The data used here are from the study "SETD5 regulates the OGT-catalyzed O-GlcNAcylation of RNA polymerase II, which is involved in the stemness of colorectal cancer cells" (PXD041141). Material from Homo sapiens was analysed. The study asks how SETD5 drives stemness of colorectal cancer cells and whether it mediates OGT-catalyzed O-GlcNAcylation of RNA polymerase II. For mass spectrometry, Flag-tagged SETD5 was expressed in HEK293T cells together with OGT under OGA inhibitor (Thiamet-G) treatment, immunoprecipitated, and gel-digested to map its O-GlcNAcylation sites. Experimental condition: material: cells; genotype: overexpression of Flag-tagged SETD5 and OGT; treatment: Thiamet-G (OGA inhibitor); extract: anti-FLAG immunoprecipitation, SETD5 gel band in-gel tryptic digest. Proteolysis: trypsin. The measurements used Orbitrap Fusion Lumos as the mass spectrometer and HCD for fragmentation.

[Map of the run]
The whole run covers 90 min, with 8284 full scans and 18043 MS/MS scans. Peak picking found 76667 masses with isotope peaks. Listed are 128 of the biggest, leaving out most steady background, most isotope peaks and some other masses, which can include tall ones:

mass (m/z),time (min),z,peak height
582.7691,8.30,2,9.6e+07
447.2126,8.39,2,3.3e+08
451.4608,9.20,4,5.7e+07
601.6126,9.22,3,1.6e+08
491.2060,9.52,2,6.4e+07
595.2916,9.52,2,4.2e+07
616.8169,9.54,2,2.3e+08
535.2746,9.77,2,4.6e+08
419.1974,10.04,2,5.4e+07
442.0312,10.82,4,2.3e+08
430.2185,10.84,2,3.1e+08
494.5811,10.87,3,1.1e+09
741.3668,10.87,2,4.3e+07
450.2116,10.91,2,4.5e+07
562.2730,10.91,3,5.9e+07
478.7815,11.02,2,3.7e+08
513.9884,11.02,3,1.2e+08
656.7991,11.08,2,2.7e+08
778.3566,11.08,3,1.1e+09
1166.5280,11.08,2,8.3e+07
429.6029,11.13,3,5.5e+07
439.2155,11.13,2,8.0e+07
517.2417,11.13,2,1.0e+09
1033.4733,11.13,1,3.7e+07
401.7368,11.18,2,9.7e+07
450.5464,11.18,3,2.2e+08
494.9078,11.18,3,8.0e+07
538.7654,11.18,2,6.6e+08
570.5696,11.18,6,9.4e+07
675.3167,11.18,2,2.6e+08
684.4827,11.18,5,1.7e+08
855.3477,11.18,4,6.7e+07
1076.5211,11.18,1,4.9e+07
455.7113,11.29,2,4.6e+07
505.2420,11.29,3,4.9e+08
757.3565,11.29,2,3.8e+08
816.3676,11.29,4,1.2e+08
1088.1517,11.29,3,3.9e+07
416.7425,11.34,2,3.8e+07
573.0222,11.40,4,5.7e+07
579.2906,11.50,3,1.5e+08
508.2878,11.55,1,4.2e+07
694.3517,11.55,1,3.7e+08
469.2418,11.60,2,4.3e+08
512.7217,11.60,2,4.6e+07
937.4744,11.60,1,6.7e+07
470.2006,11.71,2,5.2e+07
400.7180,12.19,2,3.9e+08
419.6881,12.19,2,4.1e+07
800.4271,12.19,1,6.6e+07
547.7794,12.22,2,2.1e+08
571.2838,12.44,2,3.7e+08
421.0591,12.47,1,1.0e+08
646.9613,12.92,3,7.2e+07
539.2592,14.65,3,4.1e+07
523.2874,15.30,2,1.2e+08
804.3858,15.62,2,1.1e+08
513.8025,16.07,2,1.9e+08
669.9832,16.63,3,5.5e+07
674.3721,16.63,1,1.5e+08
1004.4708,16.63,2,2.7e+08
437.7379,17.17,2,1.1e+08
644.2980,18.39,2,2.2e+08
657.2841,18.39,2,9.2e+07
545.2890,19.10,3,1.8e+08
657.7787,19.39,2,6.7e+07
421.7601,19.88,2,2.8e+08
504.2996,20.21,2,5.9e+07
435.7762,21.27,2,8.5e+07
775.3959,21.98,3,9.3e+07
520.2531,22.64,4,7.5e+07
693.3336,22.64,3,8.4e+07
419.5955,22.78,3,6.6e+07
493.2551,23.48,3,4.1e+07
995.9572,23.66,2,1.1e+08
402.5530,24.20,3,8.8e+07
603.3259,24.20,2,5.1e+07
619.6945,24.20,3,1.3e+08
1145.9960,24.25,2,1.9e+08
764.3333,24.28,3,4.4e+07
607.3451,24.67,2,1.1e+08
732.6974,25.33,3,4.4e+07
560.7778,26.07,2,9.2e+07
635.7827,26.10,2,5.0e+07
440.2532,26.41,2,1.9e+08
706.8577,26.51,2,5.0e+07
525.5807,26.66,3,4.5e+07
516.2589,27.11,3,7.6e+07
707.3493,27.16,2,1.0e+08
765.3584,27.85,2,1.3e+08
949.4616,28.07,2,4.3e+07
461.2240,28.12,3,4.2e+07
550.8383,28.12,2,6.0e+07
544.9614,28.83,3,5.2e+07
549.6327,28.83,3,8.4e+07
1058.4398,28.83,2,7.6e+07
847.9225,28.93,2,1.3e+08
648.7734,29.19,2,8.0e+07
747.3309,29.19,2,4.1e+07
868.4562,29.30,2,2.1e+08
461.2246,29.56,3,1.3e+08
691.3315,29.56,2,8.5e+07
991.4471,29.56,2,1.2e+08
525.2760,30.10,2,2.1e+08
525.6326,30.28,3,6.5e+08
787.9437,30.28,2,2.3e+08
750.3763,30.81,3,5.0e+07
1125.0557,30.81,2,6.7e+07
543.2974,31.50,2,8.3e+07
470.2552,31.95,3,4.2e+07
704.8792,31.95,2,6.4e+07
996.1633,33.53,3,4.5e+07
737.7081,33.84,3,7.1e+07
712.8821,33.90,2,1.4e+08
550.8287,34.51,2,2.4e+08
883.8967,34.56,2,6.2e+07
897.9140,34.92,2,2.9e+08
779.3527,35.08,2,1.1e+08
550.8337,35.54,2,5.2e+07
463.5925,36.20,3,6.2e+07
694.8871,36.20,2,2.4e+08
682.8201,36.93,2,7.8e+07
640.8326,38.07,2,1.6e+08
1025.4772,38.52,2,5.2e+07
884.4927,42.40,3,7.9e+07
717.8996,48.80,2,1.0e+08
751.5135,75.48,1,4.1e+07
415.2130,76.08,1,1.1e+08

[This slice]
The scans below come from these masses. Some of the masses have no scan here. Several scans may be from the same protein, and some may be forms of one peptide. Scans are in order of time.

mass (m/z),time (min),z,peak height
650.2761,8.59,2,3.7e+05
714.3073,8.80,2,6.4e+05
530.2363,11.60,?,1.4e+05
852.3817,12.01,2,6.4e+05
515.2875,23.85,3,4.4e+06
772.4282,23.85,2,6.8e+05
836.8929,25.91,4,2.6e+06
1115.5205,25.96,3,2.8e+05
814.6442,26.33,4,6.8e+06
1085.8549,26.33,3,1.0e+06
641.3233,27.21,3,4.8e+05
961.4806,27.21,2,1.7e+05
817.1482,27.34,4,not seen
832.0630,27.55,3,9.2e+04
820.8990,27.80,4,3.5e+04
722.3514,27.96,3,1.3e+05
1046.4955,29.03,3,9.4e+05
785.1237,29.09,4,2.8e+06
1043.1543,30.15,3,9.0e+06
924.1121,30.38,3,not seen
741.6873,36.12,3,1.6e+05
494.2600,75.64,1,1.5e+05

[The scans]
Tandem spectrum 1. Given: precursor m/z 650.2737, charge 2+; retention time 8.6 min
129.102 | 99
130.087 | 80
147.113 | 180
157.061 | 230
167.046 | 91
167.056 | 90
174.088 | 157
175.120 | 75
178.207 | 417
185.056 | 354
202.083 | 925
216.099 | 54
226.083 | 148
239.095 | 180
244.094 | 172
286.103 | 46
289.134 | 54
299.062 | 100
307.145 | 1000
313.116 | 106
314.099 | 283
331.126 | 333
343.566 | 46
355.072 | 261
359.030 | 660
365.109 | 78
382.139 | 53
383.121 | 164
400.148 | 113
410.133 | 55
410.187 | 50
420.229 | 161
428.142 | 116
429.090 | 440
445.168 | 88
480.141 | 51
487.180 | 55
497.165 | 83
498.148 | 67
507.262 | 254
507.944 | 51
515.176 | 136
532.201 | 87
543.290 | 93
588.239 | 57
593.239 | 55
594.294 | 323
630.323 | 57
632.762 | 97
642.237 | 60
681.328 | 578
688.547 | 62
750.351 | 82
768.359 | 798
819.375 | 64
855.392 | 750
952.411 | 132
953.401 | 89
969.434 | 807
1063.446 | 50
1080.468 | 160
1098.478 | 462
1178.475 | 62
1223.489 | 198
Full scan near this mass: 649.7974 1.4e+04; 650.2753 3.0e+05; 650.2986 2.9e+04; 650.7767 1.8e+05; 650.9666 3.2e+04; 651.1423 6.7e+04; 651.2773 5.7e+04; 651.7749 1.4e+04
Assignments: 129.102 -> y1-18; 130.087 -> y1-17; 147.113 -> y1; 174.088 -> a2; 185.056 -> b2-17; 202.083 -> b2; 216.099 -> internal NE-28; 226.083 -> internal NE-18; 244.094 -> internal NE; 289.134 -> y2-18; 307.145 -> y2; 313.116 -> b3-18; 314.099 -> b3-17; 331.126 -> b3; 420.229 -> y3; 428.142 -> b4-17; 445.168 -> b4; 507.262 -> y4; 515.176 -> b5-17; 532.201 -> b5; 594.294 -> y5; 681.328 -> y6; 750.351 -> y7-18; 768.359 -> y7; 855.392 -> y8; 952.411 -> y9-17; 969.434 -> y9; 1080.468 -> y10-18; 1098.478 -> y10
Rank 1: SNENSSSSSIC[+57.0215]K [90%]

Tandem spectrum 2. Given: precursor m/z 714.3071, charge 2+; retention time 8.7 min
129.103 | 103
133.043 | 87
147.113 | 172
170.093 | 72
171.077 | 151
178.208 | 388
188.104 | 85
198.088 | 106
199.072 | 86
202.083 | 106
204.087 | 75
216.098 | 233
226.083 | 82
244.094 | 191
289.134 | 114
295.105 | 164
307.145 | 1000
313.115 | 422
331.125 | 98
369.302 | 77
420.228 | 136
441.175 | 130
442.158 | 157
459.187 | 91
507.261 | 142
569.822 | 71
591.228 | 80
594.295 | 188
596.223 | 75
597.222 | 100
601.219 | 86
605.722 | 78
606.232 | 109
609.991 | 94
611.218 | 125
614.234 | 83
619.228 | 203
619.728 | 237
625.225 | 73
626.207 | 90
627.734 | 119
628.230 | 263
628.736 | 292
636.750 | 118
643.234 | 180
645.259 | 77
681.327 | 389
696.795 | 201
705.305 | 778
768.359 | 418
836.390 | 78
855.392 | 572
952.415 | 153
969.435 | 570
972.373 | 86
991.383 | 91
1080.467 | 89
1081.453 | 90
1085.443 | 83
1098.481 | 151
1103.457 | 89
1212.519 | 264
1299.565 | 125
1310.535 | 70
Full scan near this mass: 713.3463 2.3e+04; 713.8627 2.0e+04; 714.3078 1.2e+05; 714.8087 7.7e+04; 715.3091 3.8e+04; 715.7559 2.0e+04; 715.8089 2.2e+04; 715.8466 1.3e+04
Relative to scan 1, the neutral mass is about 128.07 Da heavier. Recurring here: scan 1's y3, y4, y5, y6, y7, y8, y9 and y10. Shifted by that mass: that scan's b3 to 459.187 (b4 here).
Assignments: 129.103 -> y1-18; 133.043 -> imm C(cam); 147.113 -> y1; 188.104 -> a2; 198.088 -> b2-18; 199.072 -> b2-17; 202.083 -> internal SN; 216.098 -> b2; 226.083 -> internal NE-18; 244.094 -> internal NE; 289.134 -> y2-18; 307.145 -> y2; 313.115 -> b3-17; 331.125 -> internal SNE; 420.228 -> y3; 441.175 -> b4-18; 442.158 -> b4-17; 459.187 -> b4; 507.261 -> y4; 594.295 -> y5; 643.234 -> b6-17; 681.327 -> y6; 705.305 -> precursor-18(2+); 768.359 -> y7; 855.392 -> y8; 952.415 -> y9-17; 969.435 -> y9; 1080.467 -> y10-18; 1081.453 -> y10-17; 1098.481 -> y10; 1103.457 -> b11-18; 1212.519 -> y11; 1299.565 -> y12
Rank 1: QSNENSSSSSIC[+57.0215]K [99%]

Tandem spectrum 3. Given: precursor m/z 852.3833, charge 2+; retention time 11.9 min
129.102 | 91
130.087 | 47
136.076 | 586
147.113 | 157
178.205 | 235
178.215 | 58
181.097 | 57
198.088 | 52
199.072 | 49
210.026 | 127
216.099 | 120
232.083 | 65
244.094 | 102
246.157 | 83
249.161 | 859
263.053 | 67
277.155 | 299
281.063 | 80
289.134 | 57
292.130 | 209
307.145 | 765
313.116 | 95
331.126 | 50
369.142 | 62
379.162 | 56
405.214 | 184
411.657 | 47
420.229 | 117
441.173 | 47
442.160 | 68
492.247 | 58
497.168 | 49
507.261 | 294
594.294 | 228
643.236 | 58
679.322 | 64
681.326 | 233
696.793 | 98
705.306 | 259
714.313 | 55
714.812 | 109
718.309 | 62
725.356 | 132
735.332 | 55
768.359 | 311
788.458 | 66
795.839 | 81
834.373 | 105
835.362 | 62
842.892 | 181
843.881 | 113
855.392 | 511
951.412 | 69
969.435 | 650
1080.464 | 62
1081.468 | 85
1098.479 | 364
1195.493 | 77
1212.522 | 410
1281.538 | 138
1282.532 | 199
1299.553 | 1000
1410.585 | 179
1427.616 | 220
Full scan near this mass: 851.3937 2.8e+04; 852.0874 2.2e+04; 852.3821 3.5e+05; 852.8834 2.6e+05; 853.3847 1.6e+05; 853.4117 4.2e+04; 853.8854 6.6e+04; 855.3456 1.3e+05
Relative to scan 2, this peptide measures about 276.15 Da heavier. The peaks in common include scan 2's y5, y6, y7, y8, y9, y10, y11 and y12. Moved by the same mass: that scan's b2 to 492.247 (b4 here), b4 to 735.332 (b6 here).
Assignments: 129.102 -> y1-18; 130.087 -> y1-17; 136.076 -> imm Y; 147.113 -> y1; 198.088 -> internal QS-18; 216.099 -> internal QS; 244.094 -> internal NE; 249.161 -> a2; 277.155 -> b2; 289.134 -> y2-18; 292.130 -> internal YQ; 307.145 -> y2; 313.116 -> internal SNE-18; 331.126 -> internal SNE; 379.162 -> internal YQS; 405.214 -> b3; 420.229 -> y3; 492.247 -> b4; 507.261 -> y4; 594.294 -> y5; 681.326 -> y6; 705.306 -> y13-18(2+); 714.313 -> y13(2+); 718.309 -> b6-17; 735.332 -> b6; 768.359 -> y7; 795.839 -> y14(2+); 855.392 -> y8; 969.435 -> y9; 1080.464 -> y10-18; 1098.479 -> y10; 1195.493 -> y11-17; 1212.522 -> y11; 1281.538 -> y12-18; 1282.532 -> y12-17; 1299.553 -> y12; 1410.585 -> y13-17; 1427.616 -> y13
Rank 1: LYQSNENSSSSSIC[+57.0215]K [99%]

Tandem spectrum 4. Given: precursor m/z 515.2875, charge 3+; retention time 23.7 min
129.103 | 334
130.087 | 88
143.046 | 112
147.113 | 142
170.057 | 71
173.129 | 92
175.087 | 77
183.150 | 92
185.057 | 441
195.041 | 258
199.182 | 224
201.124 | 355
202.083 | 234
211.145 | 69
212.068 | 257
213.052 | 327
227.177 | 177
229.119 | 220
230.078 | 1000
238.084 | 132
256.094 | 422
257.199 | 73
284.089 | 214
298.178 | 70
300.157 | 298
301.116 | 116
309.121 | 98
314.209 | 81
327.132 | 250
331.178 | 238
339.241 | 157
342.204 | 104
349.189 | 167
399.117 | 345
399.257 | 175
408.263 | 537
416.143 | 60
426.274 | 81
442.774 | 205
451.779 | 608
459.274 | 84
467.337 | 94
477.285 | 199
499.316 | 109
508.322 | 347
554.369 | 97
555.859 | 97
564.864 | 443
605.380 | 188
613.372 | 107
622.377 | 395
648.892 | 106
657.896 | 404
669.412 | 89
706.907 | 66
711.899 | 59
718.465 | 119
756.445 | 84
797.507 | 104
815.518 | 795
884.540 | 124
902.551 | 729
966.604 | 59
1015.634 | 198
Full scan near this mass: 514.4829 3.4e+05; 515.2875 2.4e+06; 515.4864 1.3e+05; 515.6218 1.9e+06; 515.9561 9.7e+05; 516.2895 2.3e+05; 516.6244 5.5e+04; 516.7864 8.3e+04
Assignments: 129.103 -> y1-18; 130.087 -> y1-17; 147.113 -> y1; 173.129 -> internal LS-28; 183.150 -> internal PL-28; 199.182 -> internal LL-28; 201.124 -> internal LS; 202.083 -> a2; 211.145 -> internal PL; 212.068 -> b2-18; 213.052 -> b2-17; 227.177 -> internal LL; 229.119 -> internal DL; 230.078 -> b2; 257.199 -> internal KK; 284.089 -> b3-17; 298.178 -> internal LSP; 300.157 -> internal ADL; 301.116 -> b3; 314.209 -> internal LLS; 331.178 -> y2-18; 339.241 -> internal PLK; 342.204 -> internal DLL; 349.189 -> y2; 399.117 -> b4-17; 408.263 -> y6(2+); 416.143 -> b4; 426.274 -> internal SPLK; 442.774 -> y7-18(2+); 451.779 -> y7(2+); 459.274 -> y3-18; 467.337 -> internal PLKK; 477.285 -> y3; 499.316 -> y8-18(2+); 508.322 -> y8(2+); 555.859 -> y9-18(2+); 564.864 -> y9(2+); 605.380 -> y4; 613.372 -> y10-18(2+); 622.377 -> y10(2+); 648.892 -> y11-18(2+); 657.896 -> y11(2+); 669.412 -> internal PLKKW[+15.9949]; 718.465 -> y5; 815.518 -> y6; 884.540 -> y7-18; 902.551 -> y7; 1015.634 -> y8
Rank 1: DNADLLSPLKKW[+15.9949]K [90%]

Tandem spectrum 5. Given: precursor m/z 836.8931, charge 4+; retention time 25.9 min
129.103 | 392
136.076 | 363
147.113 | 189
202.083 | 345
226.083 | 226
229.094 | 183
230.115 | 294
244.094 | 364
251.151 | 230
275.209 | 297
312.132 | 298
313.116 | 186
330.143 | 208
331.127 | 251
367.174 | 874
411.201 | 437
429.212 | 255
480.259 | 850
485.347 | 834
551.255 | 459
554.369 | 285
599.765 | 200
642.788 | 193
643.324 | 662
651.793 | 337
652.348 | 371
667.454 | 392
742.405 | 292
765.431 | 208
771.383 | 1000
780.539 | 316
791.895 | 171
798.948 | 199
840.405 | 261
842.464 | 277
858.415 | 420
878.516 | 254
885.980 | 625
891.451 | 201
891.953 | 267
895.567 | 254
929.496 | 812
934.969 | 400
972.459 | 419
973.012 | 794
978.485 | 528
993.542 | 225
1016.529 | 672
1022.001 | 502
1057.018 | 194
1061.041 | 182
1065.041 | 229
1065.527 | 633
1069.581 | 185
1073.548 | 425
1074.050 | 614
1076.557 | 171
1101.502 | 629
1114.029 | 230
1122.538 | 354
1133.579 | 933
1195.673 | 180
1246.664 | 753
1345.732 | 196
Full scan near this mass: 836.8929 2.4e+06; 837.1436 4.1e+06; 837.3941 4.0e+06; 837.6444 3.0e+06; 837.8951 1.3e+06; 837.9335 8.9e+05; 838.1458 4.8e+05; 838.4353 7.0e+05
Assignments: 129.103 -> y1-18; 136.076 -> imm Y; 147.113 -> y1; 202.083 -> internal SN; 226.083 -> internal NE-18; 230.115 -> b2; 244.094 -> internal NE; 251.151 -> internal HL; 275.209 -> y2; 312.132 -> internal QSN-18; 313.116 -> internal SNE-18; 330.143 -> internal QSN; 331.127 -> internal SNE; 367.174 -> b3; 429.212 -> internal KDNA; 480.259 -> b4; 485.347 -> y4; 551.255 -> b9(2+); 554.369 -> y5-98; 599.765 -> b10-17(2+); 642.788 -> b11-18(2+); 643.324 -> b5; 651.793 -> b11(2+); 652.348 -> y5; 667.454 -> y6-98; 742.405 -> y13-98(2+); 765.431 -> y6; 771.383 -> b6; 780.539 -> y7-98; 798.948 -> y14-98(2+); 840.405 -> b7-18; 842.464 -> y15-98(2+); 858.415 -> b7; 878.516 -> y7; 885.980 -> y16-98(2+); 891.451 -> y15(2+); 891.953 -> y15(2+)+i; 895.567 -> y8-98; 929.496 -> y17-98(2+); 934.969 -> y16(2+); 972.459 -> b8; 973.012 -> y18-98(2+); 978.485 -> y17(2+); 993.542 -> y8; 1016.529 -> y19-98(2+); 1022.001 -> y18(2+); 1073.548 -> y20-98(2+); 1074.050 -> y20-98(2+)+i; 1101.502 -> b9; 1114.029 -> y20-17(2+); 1122.538 -> y20(2+); 1195.673 -> y11-98
Rank 1: TQHLYQSNENSSSSSIC[+57.0215]KDNADLLS[+79.9663]PLKK [99%]

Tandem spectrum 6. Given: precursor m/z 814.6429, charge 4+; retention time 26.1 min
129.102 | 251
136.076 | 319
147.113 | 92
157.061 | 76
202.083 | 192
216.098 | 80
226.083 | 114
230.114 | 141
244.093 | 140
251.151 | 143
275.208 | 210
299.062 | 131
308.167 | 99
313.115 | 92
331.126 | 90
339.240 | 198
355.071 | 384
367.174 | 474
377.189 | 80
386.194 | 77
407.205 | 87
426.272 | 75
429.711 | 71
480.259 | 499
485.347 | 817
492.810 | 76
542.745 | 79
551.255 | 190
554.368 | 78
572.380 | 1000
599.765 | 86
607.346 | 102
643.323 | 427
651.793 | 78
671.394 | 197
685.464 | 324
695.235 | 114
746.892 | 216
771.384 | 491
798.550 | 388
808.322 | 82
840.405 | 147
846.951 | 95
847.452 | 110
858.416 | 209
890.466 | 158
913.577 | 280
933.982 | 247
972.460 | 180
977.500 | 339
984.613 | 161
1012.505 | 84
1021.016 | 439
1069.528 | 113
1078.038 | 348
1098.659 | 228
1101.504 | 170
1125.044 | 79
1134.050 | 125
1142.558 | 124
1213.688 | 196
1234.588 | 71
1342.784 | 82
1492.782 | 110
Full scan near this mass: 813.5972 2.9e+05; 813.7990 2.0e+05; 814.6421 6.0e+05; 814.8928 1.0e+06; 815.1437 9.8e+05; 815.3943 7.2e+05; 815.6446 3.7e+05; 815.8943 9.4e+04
Against scan 5, this peptide measures about 89.00 Da lighter. The peaks in common include scan 5's b7, b8, b9, b9(2+), b11(2+), y1, y2 and y4. Moved by the same mass, divided by the ion's charge: that scan's y15(2+) to 846.951, y16(2+) to 890.466, y17(2+) to 933.982, y18(2+) to 977.500, y20(2+) to 1078.038.
Assignments: 129.102 -> y1-18; 136.076 -> imm Y; 147.113 -> y1; 202.083 -> internal SN; 216.098 -> internal QS; 226.083 -> internal NE-18; 230.114 -> b2; 244.093 -> internal NE; 251.151 -> internal HL; 275.208 -> y2; 313.115 -> internal SNE-18; 331.126 -> internal SNE; 339.240 -> internal PLK; 367.174 -> b3; 377.189 -> b6-18(2+); 386.194 -> b6(2+); 426.272 -> internal SPLK; 429.711 -> b7(2+); 480.259 -> b4; 485.347 -> y4; 492.810 -> y9(2+); 542.745 -> b9-17(2+); 551.255 -> b9(2+); 554.368 -> y5-18; 572.380 -> y5; 599.765 -> b10-17(2+); 607.346 -> y11(2+); 643.323 -> b5; 651.793 -> b11(2+); 671.394 -> y12(2+); 685.464 -> y6; 746.892 -> y13(2+); 771.384 -> b6; 798.550 -> y7; 840.405 -> b7-18; 846.951 -> y15(2+); 847.452 -> y15(2+)+i; 858.416 -> b7; 890.466 -> y16(2+); 913.577 -> y8; 933.982 -> y17(2+); 972.460 -> b8; 977.500 -> y18(2+); 984.613 -> y9; 1012.505 -> y19-17(2+); 1021.016 -> y19(2+); 1069.528 -> y20-17(2+); 1078.038 -> y20(2+); 1098.659 -> y10; 1101.504 -> b9; 1134.050 -> y21-17(2+); 1142.558 -> y21(2+); 1213.688 -> y11; 1234.588 -> y23-17(2+); 1492.782 -> y13
Rank 1: TQHLYQSNENSSSSSIC[+47.9847]KDNADLLSPLKK [85%] / other [15%]

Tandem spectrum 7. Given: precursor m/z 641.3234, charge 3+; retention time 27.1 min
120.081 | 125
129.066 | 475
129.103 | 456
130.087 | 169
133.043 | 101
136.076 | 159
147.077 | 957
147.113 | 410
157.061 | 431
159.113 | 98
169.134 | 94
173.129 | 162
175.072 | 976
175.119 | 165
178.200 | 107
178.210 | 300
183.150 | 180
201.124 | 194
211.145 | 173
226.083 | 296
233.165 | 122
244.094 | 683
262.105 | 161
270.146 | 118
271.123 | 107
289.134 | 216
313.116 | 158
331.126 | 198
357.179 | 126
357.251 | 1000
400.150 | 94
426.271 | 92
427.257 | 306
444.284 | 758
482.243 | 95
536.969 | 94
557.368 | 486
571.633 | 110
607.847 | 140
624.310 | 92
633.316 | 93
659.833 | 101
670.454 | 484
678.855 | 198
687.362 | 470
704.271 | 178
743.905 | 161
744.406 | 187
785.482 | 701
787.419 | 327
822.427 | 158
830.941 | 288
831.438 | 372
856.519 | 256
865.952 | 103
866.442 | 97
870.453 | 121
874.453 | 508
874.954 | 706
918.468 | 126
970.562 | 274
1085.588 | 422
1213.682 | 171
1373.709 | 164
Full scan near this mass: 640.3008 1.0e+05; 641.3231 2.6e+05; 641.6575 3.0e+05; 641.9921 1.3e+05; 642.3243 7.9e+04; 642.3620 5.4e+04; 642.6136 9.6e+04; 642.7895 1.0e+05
Assignments: 129.103 -> y1-18; 130.087 -> y1-17; 133.043 -> imm C(cam); 147.077 -> a2; 147.113 -> y1; 157.061 -> b2-18; 173.129 -> internal SI-28; 175.072 -> b2; 183.150 -> internal PL-28; 201.124 -> internal SI; 211.145 -> internal PL; 244.094 -> b3-18; 262.105 -> b3; 289.134 -> internal C[+57.0215]K; 331.126 -> b4-18; 357.251 -> y3; 426.271 -> y4-18; 427.257 -> y4-17; 444.284 -> y4; 557.368 -> y5; 670.454 -> y6; 678.855 -> y12-17(2+); 687.362 -> y12(2+); 743.905 -> y13(2+); 744.406 -> y13(2+)+i; 785.482 -> y7; 787.419 -> y14(2+); 822.427 -> y15-17(2+); 830.941 -> y15(2+); 831.438 -> y15(2+)+i; 856.519 -> y8; 874.453 -> y16(2+); 874.954 -> y16(2+)+i; 970.562 -> y9; 1085.588 -> y10; 1213.682 -> y11; 1373.709 -> y12
Rank 1: SSSSSIC[+57.0215]KDNADLLSPLK [99%]

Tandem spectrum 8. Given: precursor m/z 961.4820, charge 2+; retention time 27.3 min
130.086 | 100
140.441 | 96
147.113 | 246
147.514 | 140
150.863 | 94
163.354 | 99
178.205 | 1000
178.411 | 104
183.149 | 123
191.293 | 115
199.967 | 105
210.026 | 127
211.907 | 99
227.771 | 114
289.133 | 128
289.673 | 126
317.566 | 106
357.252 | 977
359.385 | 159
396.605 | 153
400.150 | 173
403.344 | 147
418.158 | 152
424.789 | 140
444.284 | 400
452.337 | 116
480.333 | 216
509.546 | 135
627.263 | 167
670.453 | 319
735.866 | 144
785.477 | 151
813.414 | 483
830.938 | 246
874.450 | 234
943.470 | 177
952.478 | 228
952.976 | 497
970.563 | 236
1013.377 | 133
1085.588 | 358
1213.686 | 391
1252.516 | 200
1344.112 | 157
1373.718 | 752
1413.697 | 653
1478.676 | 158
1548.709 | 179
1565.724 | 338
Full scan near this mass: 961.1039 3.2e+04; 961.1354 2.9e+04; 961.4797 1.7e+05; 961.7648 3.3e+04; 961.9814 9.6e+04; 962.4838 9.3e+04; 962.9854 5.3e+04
Same neutral mass as scan 7, in a different charge state and at about the same time. Recurring here: scan 7's y6, y7, y9, y10, y11, y12, y15(2+) and y16(2+).
Assignments: 130.086 -> y1-17; 147.113 -> y1; 289.133 -> internal C[+57.0215]K; 357.252 -> y3; 418.158 -> b5-18; 444.284 -> y4; 670.453 -> y6; 785.477 -> y7; 830.938 -> y15(2+); 874.450 -> y16(2+); 952.478 -> precursor-18(2+); 952.976 -> precursor-17(2+); 970.563 -> y9; 1085.588 -> y10; 1213.686 -> y11; 1252.516 -> b12; 1373.718 -> y12; 1478.676 -> b14; 1565.724 -> b15
Rank 1: SSSSSIC[+57.0215]KDNADLLSPLK [99%]

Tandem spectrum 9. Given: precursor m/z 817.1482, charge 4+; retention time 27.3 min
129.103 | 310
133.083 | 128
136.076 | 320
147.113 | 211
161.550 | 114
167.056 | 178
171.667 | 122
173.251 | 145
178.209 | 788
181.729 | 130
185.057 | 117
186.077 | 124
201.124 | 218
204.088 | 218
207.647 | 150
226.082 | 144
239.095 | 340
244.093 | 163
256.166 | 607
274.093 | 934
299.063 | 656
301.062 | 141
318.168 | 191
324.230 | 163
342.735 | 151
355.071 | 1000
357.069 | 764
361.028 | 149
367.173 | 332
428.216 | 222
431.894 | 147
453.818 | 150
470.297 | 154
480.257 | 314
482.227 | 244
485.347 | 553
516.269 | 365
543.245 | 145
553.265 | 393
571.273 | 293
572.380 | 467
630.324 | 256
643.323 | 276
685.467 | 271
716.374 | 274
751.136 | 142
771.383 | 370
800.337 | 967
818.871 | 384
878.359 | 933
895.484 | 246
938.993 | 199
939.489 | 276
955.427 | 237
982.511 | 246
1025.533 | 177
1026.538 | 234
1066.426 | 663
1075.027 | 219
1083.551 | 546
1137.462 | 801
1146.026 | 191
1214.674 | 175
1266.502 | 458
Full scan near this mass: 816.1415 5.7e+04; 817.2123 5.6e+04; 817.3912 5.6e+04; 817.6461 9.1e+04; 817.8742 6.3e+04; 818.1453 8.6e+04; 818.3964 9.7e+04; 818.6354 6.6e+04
Compared with scan 6, the neutral mass is about 10.02 Da heavier. The peaks in common include that scan's b3, b4, b5, b6, y1, y4, y5 and y6. Shifted by that mass, divided by the ion's charge: scan 6's y16(2+) to 895.484, y17(2+) to 938.993, y18(2+) to 982.511.
Assignments: 129.103 -> y1-18; 136.076 -> imm Y; 147.113 -> y1; 367.173 -> b3; 480.257 -> b4; 485.347 -> y4; 572.380 -> y5; 643.323 -> b5; 685.467 -> y6; 771.383 -> b6; 895.484 -> y16(2+); 938.993 -> y17(2+); 939.489 -> y17(2+)+i; 955.427 -> b8-17; 982.511 -> y18(2+); 1214.674 -> y11
Rank 1: TQHLYQSNENSSSSSIC[+57.0215]KDN[+0.9840]ADLLSPLKK [80%] / other [20%]

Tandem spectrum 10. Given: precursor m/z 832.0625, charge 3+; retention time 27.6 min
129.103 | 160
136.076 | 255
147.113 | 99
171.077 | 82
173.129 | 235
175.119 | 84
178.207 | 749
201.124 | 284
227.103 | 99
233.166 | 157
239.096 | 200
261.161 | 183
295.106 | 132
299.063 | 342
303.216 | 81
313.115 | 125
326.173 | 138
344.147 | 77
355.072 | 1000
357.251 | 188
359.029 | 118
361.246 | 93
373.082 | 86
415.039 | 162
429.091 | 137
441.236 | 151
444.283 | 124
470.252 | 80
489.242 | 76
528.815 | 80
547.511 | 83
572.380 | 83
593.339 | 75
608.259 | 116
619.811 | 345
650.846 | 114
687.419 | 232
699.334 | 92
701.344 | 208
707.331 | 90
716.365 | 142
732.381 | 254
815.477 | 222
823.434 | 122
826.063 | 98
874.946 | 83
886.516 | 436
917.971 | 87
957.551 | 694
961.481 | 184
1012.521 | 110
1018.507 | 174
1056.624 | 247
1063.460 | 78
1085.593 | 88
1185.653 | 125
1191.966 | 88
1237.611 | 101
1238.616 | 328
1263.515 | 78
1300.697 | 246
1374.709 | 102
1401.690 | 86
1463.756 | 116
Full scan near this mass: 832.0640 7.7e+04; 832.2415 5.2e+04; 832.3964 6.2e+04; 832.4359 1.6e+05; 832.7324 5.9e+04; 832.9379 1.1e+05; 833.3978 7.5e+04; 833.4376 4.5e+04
Compared with scan 8, this peptide measures about 572.22 Da heavier. Recurring here: scan 8's y1, y3, y4 and y10.
Assignments: 129.103 -> y1-18; 147.113 -> y1; 313.115 -> b3-17; 357.251 -> y3; 444.283 -> y4; 826.063 -> precursor-18(3+); 917.971 -> y17(2+); 961.481 -> y18(2+); 1018.507 -> y19(2+); 1085.593 -> y10; 1263.515 -> b12-18
Rank 1: QSNENSSSSSIC[+57.0215]KDNADLLSPLK [90%]

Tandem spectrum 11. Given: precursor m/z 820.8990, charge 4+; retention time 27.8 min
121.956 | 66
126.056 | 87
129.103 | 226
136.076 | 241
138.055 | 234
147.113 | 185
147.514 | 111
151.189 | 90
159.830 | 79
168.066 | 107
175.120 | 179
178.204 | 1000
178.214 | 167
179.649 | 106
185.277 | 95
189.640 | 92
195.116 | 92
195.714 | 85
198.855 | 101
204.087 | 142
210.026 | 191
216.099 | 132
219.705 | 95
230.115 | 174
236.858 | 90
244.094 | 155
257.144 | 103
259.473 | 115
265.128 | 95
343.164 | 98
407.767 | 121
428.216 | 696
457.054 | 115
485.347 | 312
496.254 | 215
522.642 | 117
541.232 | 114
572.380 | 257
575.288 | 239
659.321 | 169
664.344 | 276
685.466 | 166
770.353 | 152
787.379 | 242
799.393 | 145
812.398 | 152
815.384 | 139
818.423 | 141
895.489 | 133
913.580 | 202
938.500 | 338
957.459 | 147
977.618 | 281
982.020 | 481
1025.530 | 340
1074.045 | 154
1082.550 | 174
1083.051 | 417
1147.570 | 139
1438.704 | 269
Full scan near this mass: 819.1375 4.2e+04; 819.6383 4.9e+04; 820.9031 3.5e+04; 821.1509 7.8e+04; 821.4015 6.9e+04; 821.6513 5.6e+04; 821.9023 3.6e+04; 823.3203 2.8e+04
Assignments: 129.103 -> y1-18; 136.076 -> imm Y; 147.113 -> y1; 230.115 -> b2; 485.347 -> y4; 496.254 -> b4; 572.380 -> y5; 659.321 -> b5; 685.466 -> y6; 770.353 -> b6-17; 787.379 -> b6; 913.580 -> y8; 938.500 -> y17(2+); 982.020 -> y18(2+); 1025.530 -> y19(2+); 1074.045 -> y20-17(2+); 1082.550 -> y20(2+); 1083.051 -> y20(2+)+i
Rank 1: TQH[+15.9949]LYQSNENSSSSSIC[+57.0215]KDNADLLSPLKK [40%] / other [60%]

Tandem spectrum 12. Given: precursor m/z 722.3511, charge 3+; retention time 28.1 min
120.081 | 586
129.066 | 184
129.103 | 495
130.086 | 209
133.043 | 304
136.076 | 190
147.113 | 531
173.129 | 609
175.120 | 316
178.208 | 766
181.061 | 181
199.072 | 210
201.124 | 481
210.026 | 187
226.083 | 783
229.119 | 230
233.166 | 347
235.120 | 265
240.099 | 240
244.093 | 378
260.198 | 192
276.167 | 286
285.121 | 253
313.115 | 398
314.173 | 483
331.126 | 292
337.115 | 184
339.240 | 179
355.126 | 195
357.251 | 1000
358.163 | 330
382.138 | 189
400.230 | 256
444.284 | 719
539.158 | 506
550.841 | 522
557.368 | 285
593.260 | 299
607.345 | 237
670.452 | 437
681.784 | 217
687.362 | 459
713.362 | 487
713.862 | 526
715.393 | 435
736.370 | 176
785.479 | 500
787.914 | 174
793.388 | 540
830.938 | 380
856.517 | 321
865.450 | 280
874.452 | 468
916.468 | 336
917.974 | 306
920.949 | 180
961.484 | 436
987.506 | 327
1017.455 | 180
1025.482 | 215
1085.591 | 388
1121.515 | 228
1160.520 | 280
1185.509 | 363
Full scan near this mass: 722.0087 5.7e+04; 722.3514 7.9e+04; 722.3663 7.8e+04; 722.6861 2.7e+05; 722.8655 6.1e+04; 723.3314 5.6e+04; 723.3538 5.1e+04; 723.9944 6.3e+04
Against scan 8, this peptide measures about 243.08 Da heavier. The peaks in common include that scan's y1, y3, y4, y6, y7, y10, y15(2+) and y16(2+).
Assignments: 129.103 -> y1-18; 130.086 -> y1-17; 133.043 -> imm C(cam); 147.113 -> y1; 173.129 -> internal SI-28; 201.124 -> internal SI; 226.083 -> b2-18; 229.119 -> internal DL; 244.093 -> b2; 260.198 -> y2; 313.115 -> b3-18; 331.126 -> b3; 339.240 -> y3-18; 357.251 -> y3; 444.284 -> y4; 557.368 -> y5; 607.345 -> y11(2+); 670.452 -> y6; 681.784 -> b13-18(2+); 687.362 -> y12(2+); 785.479 -> y7; 830.938 -> y15(2+); 856.517 -> y8; 865.450 -> y16-18(2+); 874.452 -> y16(2+); 917.974 -> y17(2+); 961.484 -> y18(2+); 1085.591 -> y10
Rank 1: ENSSSSSIC[+57.0215]KDNADLLSPLK [99%]

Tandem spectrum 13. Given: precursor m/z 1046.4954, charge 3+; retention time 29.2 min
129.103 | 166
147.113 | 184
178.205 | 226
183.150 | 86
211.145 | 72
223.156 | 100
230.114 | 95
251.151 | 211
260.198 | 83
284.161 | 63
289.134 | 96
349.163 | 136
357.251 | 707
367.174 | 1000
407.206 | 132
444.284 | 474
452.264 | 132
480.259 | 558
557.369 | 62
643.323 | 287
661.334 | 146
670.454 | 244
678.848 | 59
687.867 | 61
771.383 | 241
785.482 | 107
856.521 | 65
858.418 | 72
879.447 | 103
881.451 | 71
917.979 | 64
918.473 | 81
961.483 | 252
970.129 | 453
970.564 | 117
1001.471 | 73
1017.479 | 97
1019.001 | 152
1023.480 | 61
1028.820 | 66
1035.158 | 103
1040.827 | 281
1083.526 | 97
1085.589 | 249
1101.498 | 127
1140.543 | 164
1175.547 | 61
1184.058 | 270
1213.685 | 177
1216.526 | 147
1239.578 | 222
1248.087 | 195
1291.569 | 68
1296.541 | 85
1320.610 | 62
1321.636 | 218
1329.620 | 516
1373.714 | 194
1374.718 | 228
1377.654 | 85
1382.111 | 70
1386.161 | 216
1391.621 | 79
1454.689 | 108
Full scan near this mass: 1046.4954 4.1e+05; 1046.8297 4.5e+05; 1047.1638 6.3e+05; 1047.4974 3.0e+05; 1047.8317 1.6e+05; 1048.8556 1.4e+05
Compared with scan 10, this peptide measures about 643.30 Da heavier. Shared peaks include that scan's y1, y3, y4, y10 and y18(2+).
Assignments: 129.103 -> y1-18; 147.113 -> y1; 183.150 -> internal PL-28; 211.145 -> internal PL; 223.156 -> internal HL-28; 230.114 -> b2; 251.151 -> internal HL; 260.198 -> y2; 289.134 -> internal C[+57.0215]K; 349.163 -> b3-18; 357.251 -> y3; 367.174 -> b3; 444.284 -> y4; 452.264 -> a4; 480.259 -> b4; 557.369 -> y5; 643.323 -> b5; 670.454 -> y6; 678.848 -> y12-17(2+); 771.383 -> b6; 785.482 -> y7; 856.521 -> y8; 858.418 -> b7; 961.483 -> y18(2+); 970.129 -> y26(3+); 970.564 -> y9; 1019.001 -> y19(2+); 1040.827 -> precursor-17(3+); 1083.526 -> y20(2+); 1085.589 -> y10; 1101.498 -> b9; 1140.543 -> y21(2+); 1175.547 -> y22-17(2+); 1184.058 -> y22(2+); 1213.685 -> y11; 1216.526 -> b10; 1239.578 -> y23-17(2+); 1248.087 -> y23(2+); 1320.610 -> y24-18(2+); 1329.620 -> y24(2+); 1373.714 -> y12; 1374.718 -> y12+i; 1377.654 -> y25-17(2+); 1382.111 -> b25-18(2+); 1386.161 -> y25(2+); 1454.689 -> y26(2+)
Rank 1: TQHLYQSNEN[+0.9840]SSSSSIC[+57.0215]KDNADLLSPLK [99%]

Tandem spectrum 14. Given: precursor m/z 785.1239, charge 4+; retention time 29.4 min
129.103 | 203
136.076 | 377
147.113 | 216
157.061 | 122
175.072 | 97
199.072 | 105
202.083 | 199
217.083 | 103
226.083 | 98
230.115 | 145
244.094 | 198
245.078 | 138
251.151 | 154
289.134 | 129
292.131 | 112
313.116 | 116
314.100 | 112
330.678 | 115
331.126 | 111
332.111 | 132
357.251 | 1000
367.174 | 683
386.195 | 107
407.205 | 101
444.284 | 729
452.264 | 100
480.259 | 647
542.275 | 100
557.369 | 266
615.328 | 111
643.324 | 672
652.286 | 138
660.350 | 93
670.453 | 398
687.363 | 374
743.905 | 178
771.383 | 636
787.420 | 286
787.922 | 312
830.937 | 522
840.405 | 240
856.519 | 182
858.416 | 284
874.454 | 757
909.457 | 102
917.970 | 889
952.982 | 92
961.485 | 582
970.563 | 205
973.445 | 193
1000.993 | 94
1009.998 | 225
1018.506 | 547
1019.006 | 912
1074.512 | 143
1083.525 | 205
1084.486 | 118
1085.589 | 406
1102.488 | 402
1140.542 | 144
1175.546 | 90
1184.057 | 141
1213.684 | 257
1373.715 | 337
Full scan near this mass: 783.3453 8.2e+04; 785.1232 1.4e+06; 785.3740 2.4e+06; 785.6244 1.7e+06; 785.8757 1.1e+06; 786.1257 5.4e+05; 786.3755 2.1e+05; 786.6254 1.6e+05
The same neutral mass as scan 13, at another charge and at about the same time. A modification may sit on another residue here, which would move the fragments between the two sites. Shared peaks include scan 13's y8, y9, y10, y11, y12, y18(2+), y21(2+) and y22(2+).
Assignments: 129.103 -> y1-18; 136.076 -> imm Y; 147.113 -> y1; 157.061 -> internal SS-18; 175.072 -> internal SS; 202.083 -> internal NS; 217.083 -> internal N[+0.9840]E-28; 226.083 -> internal EN-18; 230.115 -> b2; 244.094 -> internal EN; 245.078 -> internal N[+0.9840]E; 251.151 -> internal HL; 289.134 -> internal C[+57.0215]K; 292.131 -> internal YQ; 313.116 -> internal QSN[+0.9840]-18; 314.100 -> internal SN[+0.9840]E-18; 331.126 -> internal QSN[+0.9840]; 332.111 -> internal SN[+0.9840]E; 357.251 -> y3; 367.174 -> b3; 386.195 -> b6(2+); 444.284 -> y4; 452.264 -> a4; 480.259 -> b4; 542.275 -> internal QHLY; 557.369 -> y5; 615.328 -> a5; 643.324 -> b5; 652.286 -> b11(2+); 670.453 -> y6; 687.363 -> y12(2+); 743.905 -> y13(2+); 771.383 -> b6; 787.420 -> y14(2+); 787.922 -> y14(2+)+i; 830.937 -> y15(2+); 840.405 -> b7-18; 856.519 -> y8; 858.416 -> b7; 874.454 -> y16(2+); 909.457 -> y17-17(2+); 917.970 -> y17(2+); 961.485 -> y18(2+); 970.563 -> y9; 973.445 -> b8; 1009.998 -> y19-17(2+); 1018.506 -> y19(2+); 1019.006 -> y19(2+)+i; 1074.512 -> y20-17(2+); 1085.589 -> y10; 1102.488 -> b9; 1140.542 -> y21(2+); 1175.546 -> y22-17(2+); 1184.057 -> y22(2+); 1213.684 -> y11; 1373.715 -> y12
Rank 1: TQHLYQSN[+0.9840]ENSSSSSIC[+57.0215]KDNADLLSPLK [95%]

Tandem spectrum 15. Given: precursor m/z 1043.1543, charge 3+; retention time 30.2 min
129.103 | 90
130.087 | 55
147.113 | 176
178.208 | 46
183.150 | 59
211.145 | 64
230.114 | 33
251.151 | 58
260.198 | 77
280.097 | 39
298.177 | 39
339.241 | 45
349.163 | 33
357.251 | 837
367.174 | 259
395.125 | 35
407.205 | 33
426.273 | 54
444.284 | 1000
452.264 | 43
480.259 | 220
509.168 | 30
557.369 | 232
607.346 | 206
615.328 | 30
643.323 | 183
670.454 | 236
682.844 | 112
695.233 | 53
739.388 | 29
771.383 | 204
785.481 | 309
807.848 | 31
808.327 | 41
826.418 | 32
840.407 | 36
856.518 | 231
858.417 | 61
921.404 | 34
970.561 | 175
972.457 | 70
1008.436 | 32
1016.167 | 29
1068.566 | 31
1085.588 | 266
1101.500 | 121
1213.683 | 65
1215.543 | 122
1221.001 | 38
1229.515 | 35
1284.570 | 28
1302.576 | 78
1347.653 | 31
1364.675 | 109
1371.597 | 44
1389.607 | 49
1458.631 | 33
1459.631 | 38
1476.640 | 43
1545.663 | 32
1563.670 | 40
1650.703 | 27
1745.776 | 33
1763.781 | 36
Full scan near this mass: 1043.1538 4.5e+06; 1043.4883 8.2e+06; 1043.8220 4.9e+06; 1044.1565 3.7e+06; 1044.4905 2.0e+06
Relative to scan 6, this peptide measures about 128.10 Da lighter. The peaks in common include that scan's b3, b4, b5, b6, b7, b8, b9 and y1. Shifted by that mass: scan 6's y4 to 357.251 (y3 here), y5 to 444.284 (y4 here), y6 to 557.369 (y5 here), y7 to 670.454 (y6 here), y8 to 785.481 (y7 here).
Assignments: 129.103 -> y1-18; 130.087 -> y1-17; 147.113 -> y1; 183.150 -> internal PL-28; 211.145 -> internal PL; 230.114 -> b2; 251.151 -> internal HL; 260.198 -> y2; 280.097 -> internal C[+47.9847]K; 298.177 -> internal LSP; 339.241 -> y3-18; 349.163 -> b3-18; 357.251 -> y3; 367.174 -> b3; 395.125 -> internal C[+47.9847]KD; 426.273 -> y4-18; 444.284 -> y4; 452.264 -> a4; 480.259 -> b4; 509.168 -> internal C[+47.9847]KDN; 557.369 -> y5; 607.346 -> y11(2+); 615.328 -> a5; 643.323 -> b5; 670.454 -> y6; 682.844 -> y12(2+); 739.388 -> y13(2+); 771.383 -> b6; 785.481 -> y7; 826.418 -> y15(2+); 840.407 -> b7-18; 856.518 -> y8; 858.417 -> b7; 970.561 -> y9; 972.457 -> b8; 1068.566 -> y10-17; 1085.588 -> y10; 1101.500 -> b9; 1213.683 -> y11; 1215.543 -> b10; 1221.001 -> b22-17(2+); 1229.515 -> b22(2+); 1284.570 -> b11-18; 1302.576 -> b11; 1347.653 -> y12-17; 1364.675 -> y12; 1371.597 -> b12-18; 1389.607 -> b12; 1458.631 -> b13-18; 1459.631 -> b13-18+i; 1476.640 -> b13; 1545.663 -> b14-18; 1563.670 -> b14; 1650.703 -> b15; 1745.776 -> b16-18; 1763.781 -> b16
Rank 1: TQHLYQSNENSSSSSIC[+47.9847]KDNADLLSPLK [75%] / other [25%]

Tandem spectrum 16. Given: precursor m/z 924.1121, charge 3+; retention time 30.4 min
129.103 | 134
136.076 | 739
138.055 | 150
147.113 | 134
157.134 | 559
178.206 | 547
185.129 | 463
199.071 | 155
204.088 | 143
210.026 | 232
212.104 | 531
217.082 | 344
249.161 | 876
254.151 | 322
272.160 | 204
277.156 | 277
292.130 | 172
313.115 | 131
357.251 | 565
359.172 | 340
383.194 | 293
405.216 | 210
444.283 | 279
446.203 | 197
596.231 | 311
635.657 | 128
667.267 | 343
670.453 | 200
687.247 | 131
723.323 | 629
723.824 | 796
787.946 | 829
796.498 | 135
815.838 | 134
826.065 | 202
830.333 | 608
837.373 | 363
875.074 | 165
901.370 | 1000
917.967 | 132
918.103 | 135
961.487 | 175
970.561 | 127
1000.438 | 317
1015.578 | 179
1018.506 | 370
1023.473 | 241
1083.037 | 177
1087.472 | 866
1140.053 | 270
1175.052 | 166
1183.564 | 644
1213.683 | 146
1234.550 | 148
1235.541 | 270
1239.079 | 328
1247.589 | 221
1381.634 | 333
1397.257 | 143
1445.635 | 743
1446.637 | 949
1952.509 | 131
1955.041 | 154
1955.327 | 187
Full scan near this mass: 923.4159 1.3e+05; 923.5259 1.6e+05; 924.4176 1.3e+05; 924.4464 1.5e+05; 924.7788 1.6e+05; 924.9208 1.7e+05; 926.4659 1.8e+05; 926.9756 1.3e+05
Compared with scan 10, the neutral mass is about 276.15 Da heavier. The peaks in common include scan 10's y1, y3, y4, y17(2+), y18(2+) and y19(2+).
Assignments: 129.103 -> y1-18; 136.076 -> imm Y; 147.113 -> y1; 249.161 -> a2; 277.156 -> b2; 357.251 -> y3; 405.216 -> b3; 444.283 -> y4; 670.453 -> y6; 917.967 -> y17(2+); 961.487 -> y18(2+); 970.561 -> y9; 1018.506 -> y19(2+); 1083.037 -> y20(2+); 1140.053 -> y21(2+); 1175.052 -> y22-17(2+); 1183.564 -> y22(2+); 1213.683 -> y11; 1239.079 -> y23-17(2+); 1247.589 -> y23(2+)
Rank 1: LYQSNENSSSSSIC[+57.0215]KDNADLLSPLK [99%]

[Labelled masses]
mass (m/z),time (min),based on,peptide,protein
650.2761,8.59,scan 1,SNENSSSSSIC[+57.0215]K,SETD5
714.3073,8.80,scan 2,QSNENSSSSSIC[+57.0215]K,SETD5
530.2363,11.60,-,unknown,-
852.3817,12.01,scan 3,LYQSNENSSSSSIC[+57.0215]K,SETD5
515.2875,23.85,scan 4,DNADLLSPLKKW[+15.9949]K,SETD5
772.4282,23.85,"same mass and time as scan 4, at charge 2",DNADLLSPLKKW[+15.9949]K,SETD5
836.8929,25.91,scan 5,TQHLYQSNENSSSSSIC[+57.0215]KDNADLLS[+79.9663]PLKK,SETD5
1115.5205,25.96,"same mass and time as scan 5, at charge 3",TQHLYQSNENSSSSSIC[+57.0215]KDNADLLS[+79.9663]PLKK,SETD5
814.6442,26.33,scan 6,TQHLYQSNENSSSSSIC[+47.9847]KDNADLLSPLKK,SETD5
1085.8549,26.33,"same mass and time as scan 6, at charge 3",TQHLYQSNENSSSSSIC[+47.9847]KDNADLLSPLKK,SETD5
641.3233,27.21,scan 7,SSSSSIC[+57.0215]KDNADLLSPLK,SETD5
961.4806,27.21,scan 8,SSSSSIC[+57.0215]KDNADLLSPLK,SETD5
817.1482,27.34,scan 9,TQHLYQSNENSSSSSIC[+57.0215]KDN[+0.9840]ADLLSPLKK (uncertain),"SETD5, if the peptide is right"
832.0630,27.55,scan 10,QSNENSSSSSIC[+57.0215]KDNADLLSPLK,SETD5
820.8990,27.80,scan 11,TQH[+15.9949]LYQSNENSSSSSIC[+57.0215]KDNADLLSPLKK (only a guess),"SETD5, if the peptide is right"
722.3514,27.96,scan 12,ENSSSSSIC[+57.0215]KDNADLLSPLK,SETD5
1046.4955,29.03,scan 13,TQHLYQSNEN[+0.9840]SSSSSIC[+57.0215]KDNADLLSPLK,SETD5
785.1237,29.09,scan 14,TQHLYQSN[+0.9840]ENSSSSSIC[+57.0215]KDNADLLSPLK,SETD5
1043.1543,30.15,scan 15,TQHLYQSNENSSSSSIC[+47.9847]KDNADLLSPLK (uncertain),"SETD5, if the peptide is right"
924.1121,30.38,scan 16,LYQSNENSSSSSIC[+57.0215]KDNADLLSPLK,SETD5
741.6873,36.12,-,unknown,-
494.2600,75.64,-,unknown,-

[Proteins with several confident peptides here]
- Scans 1, 2, 3, 4, 5, 6, 7, 8, 10, 12, 13, 14 and 16: 10 peptides of Histone-lysine N-methyltransferase SETD5 (SETD5, Q9C0A6). These scans cover residues 805-835 of its 1442 residues. Scans 9, 11 and 15 may belong here too.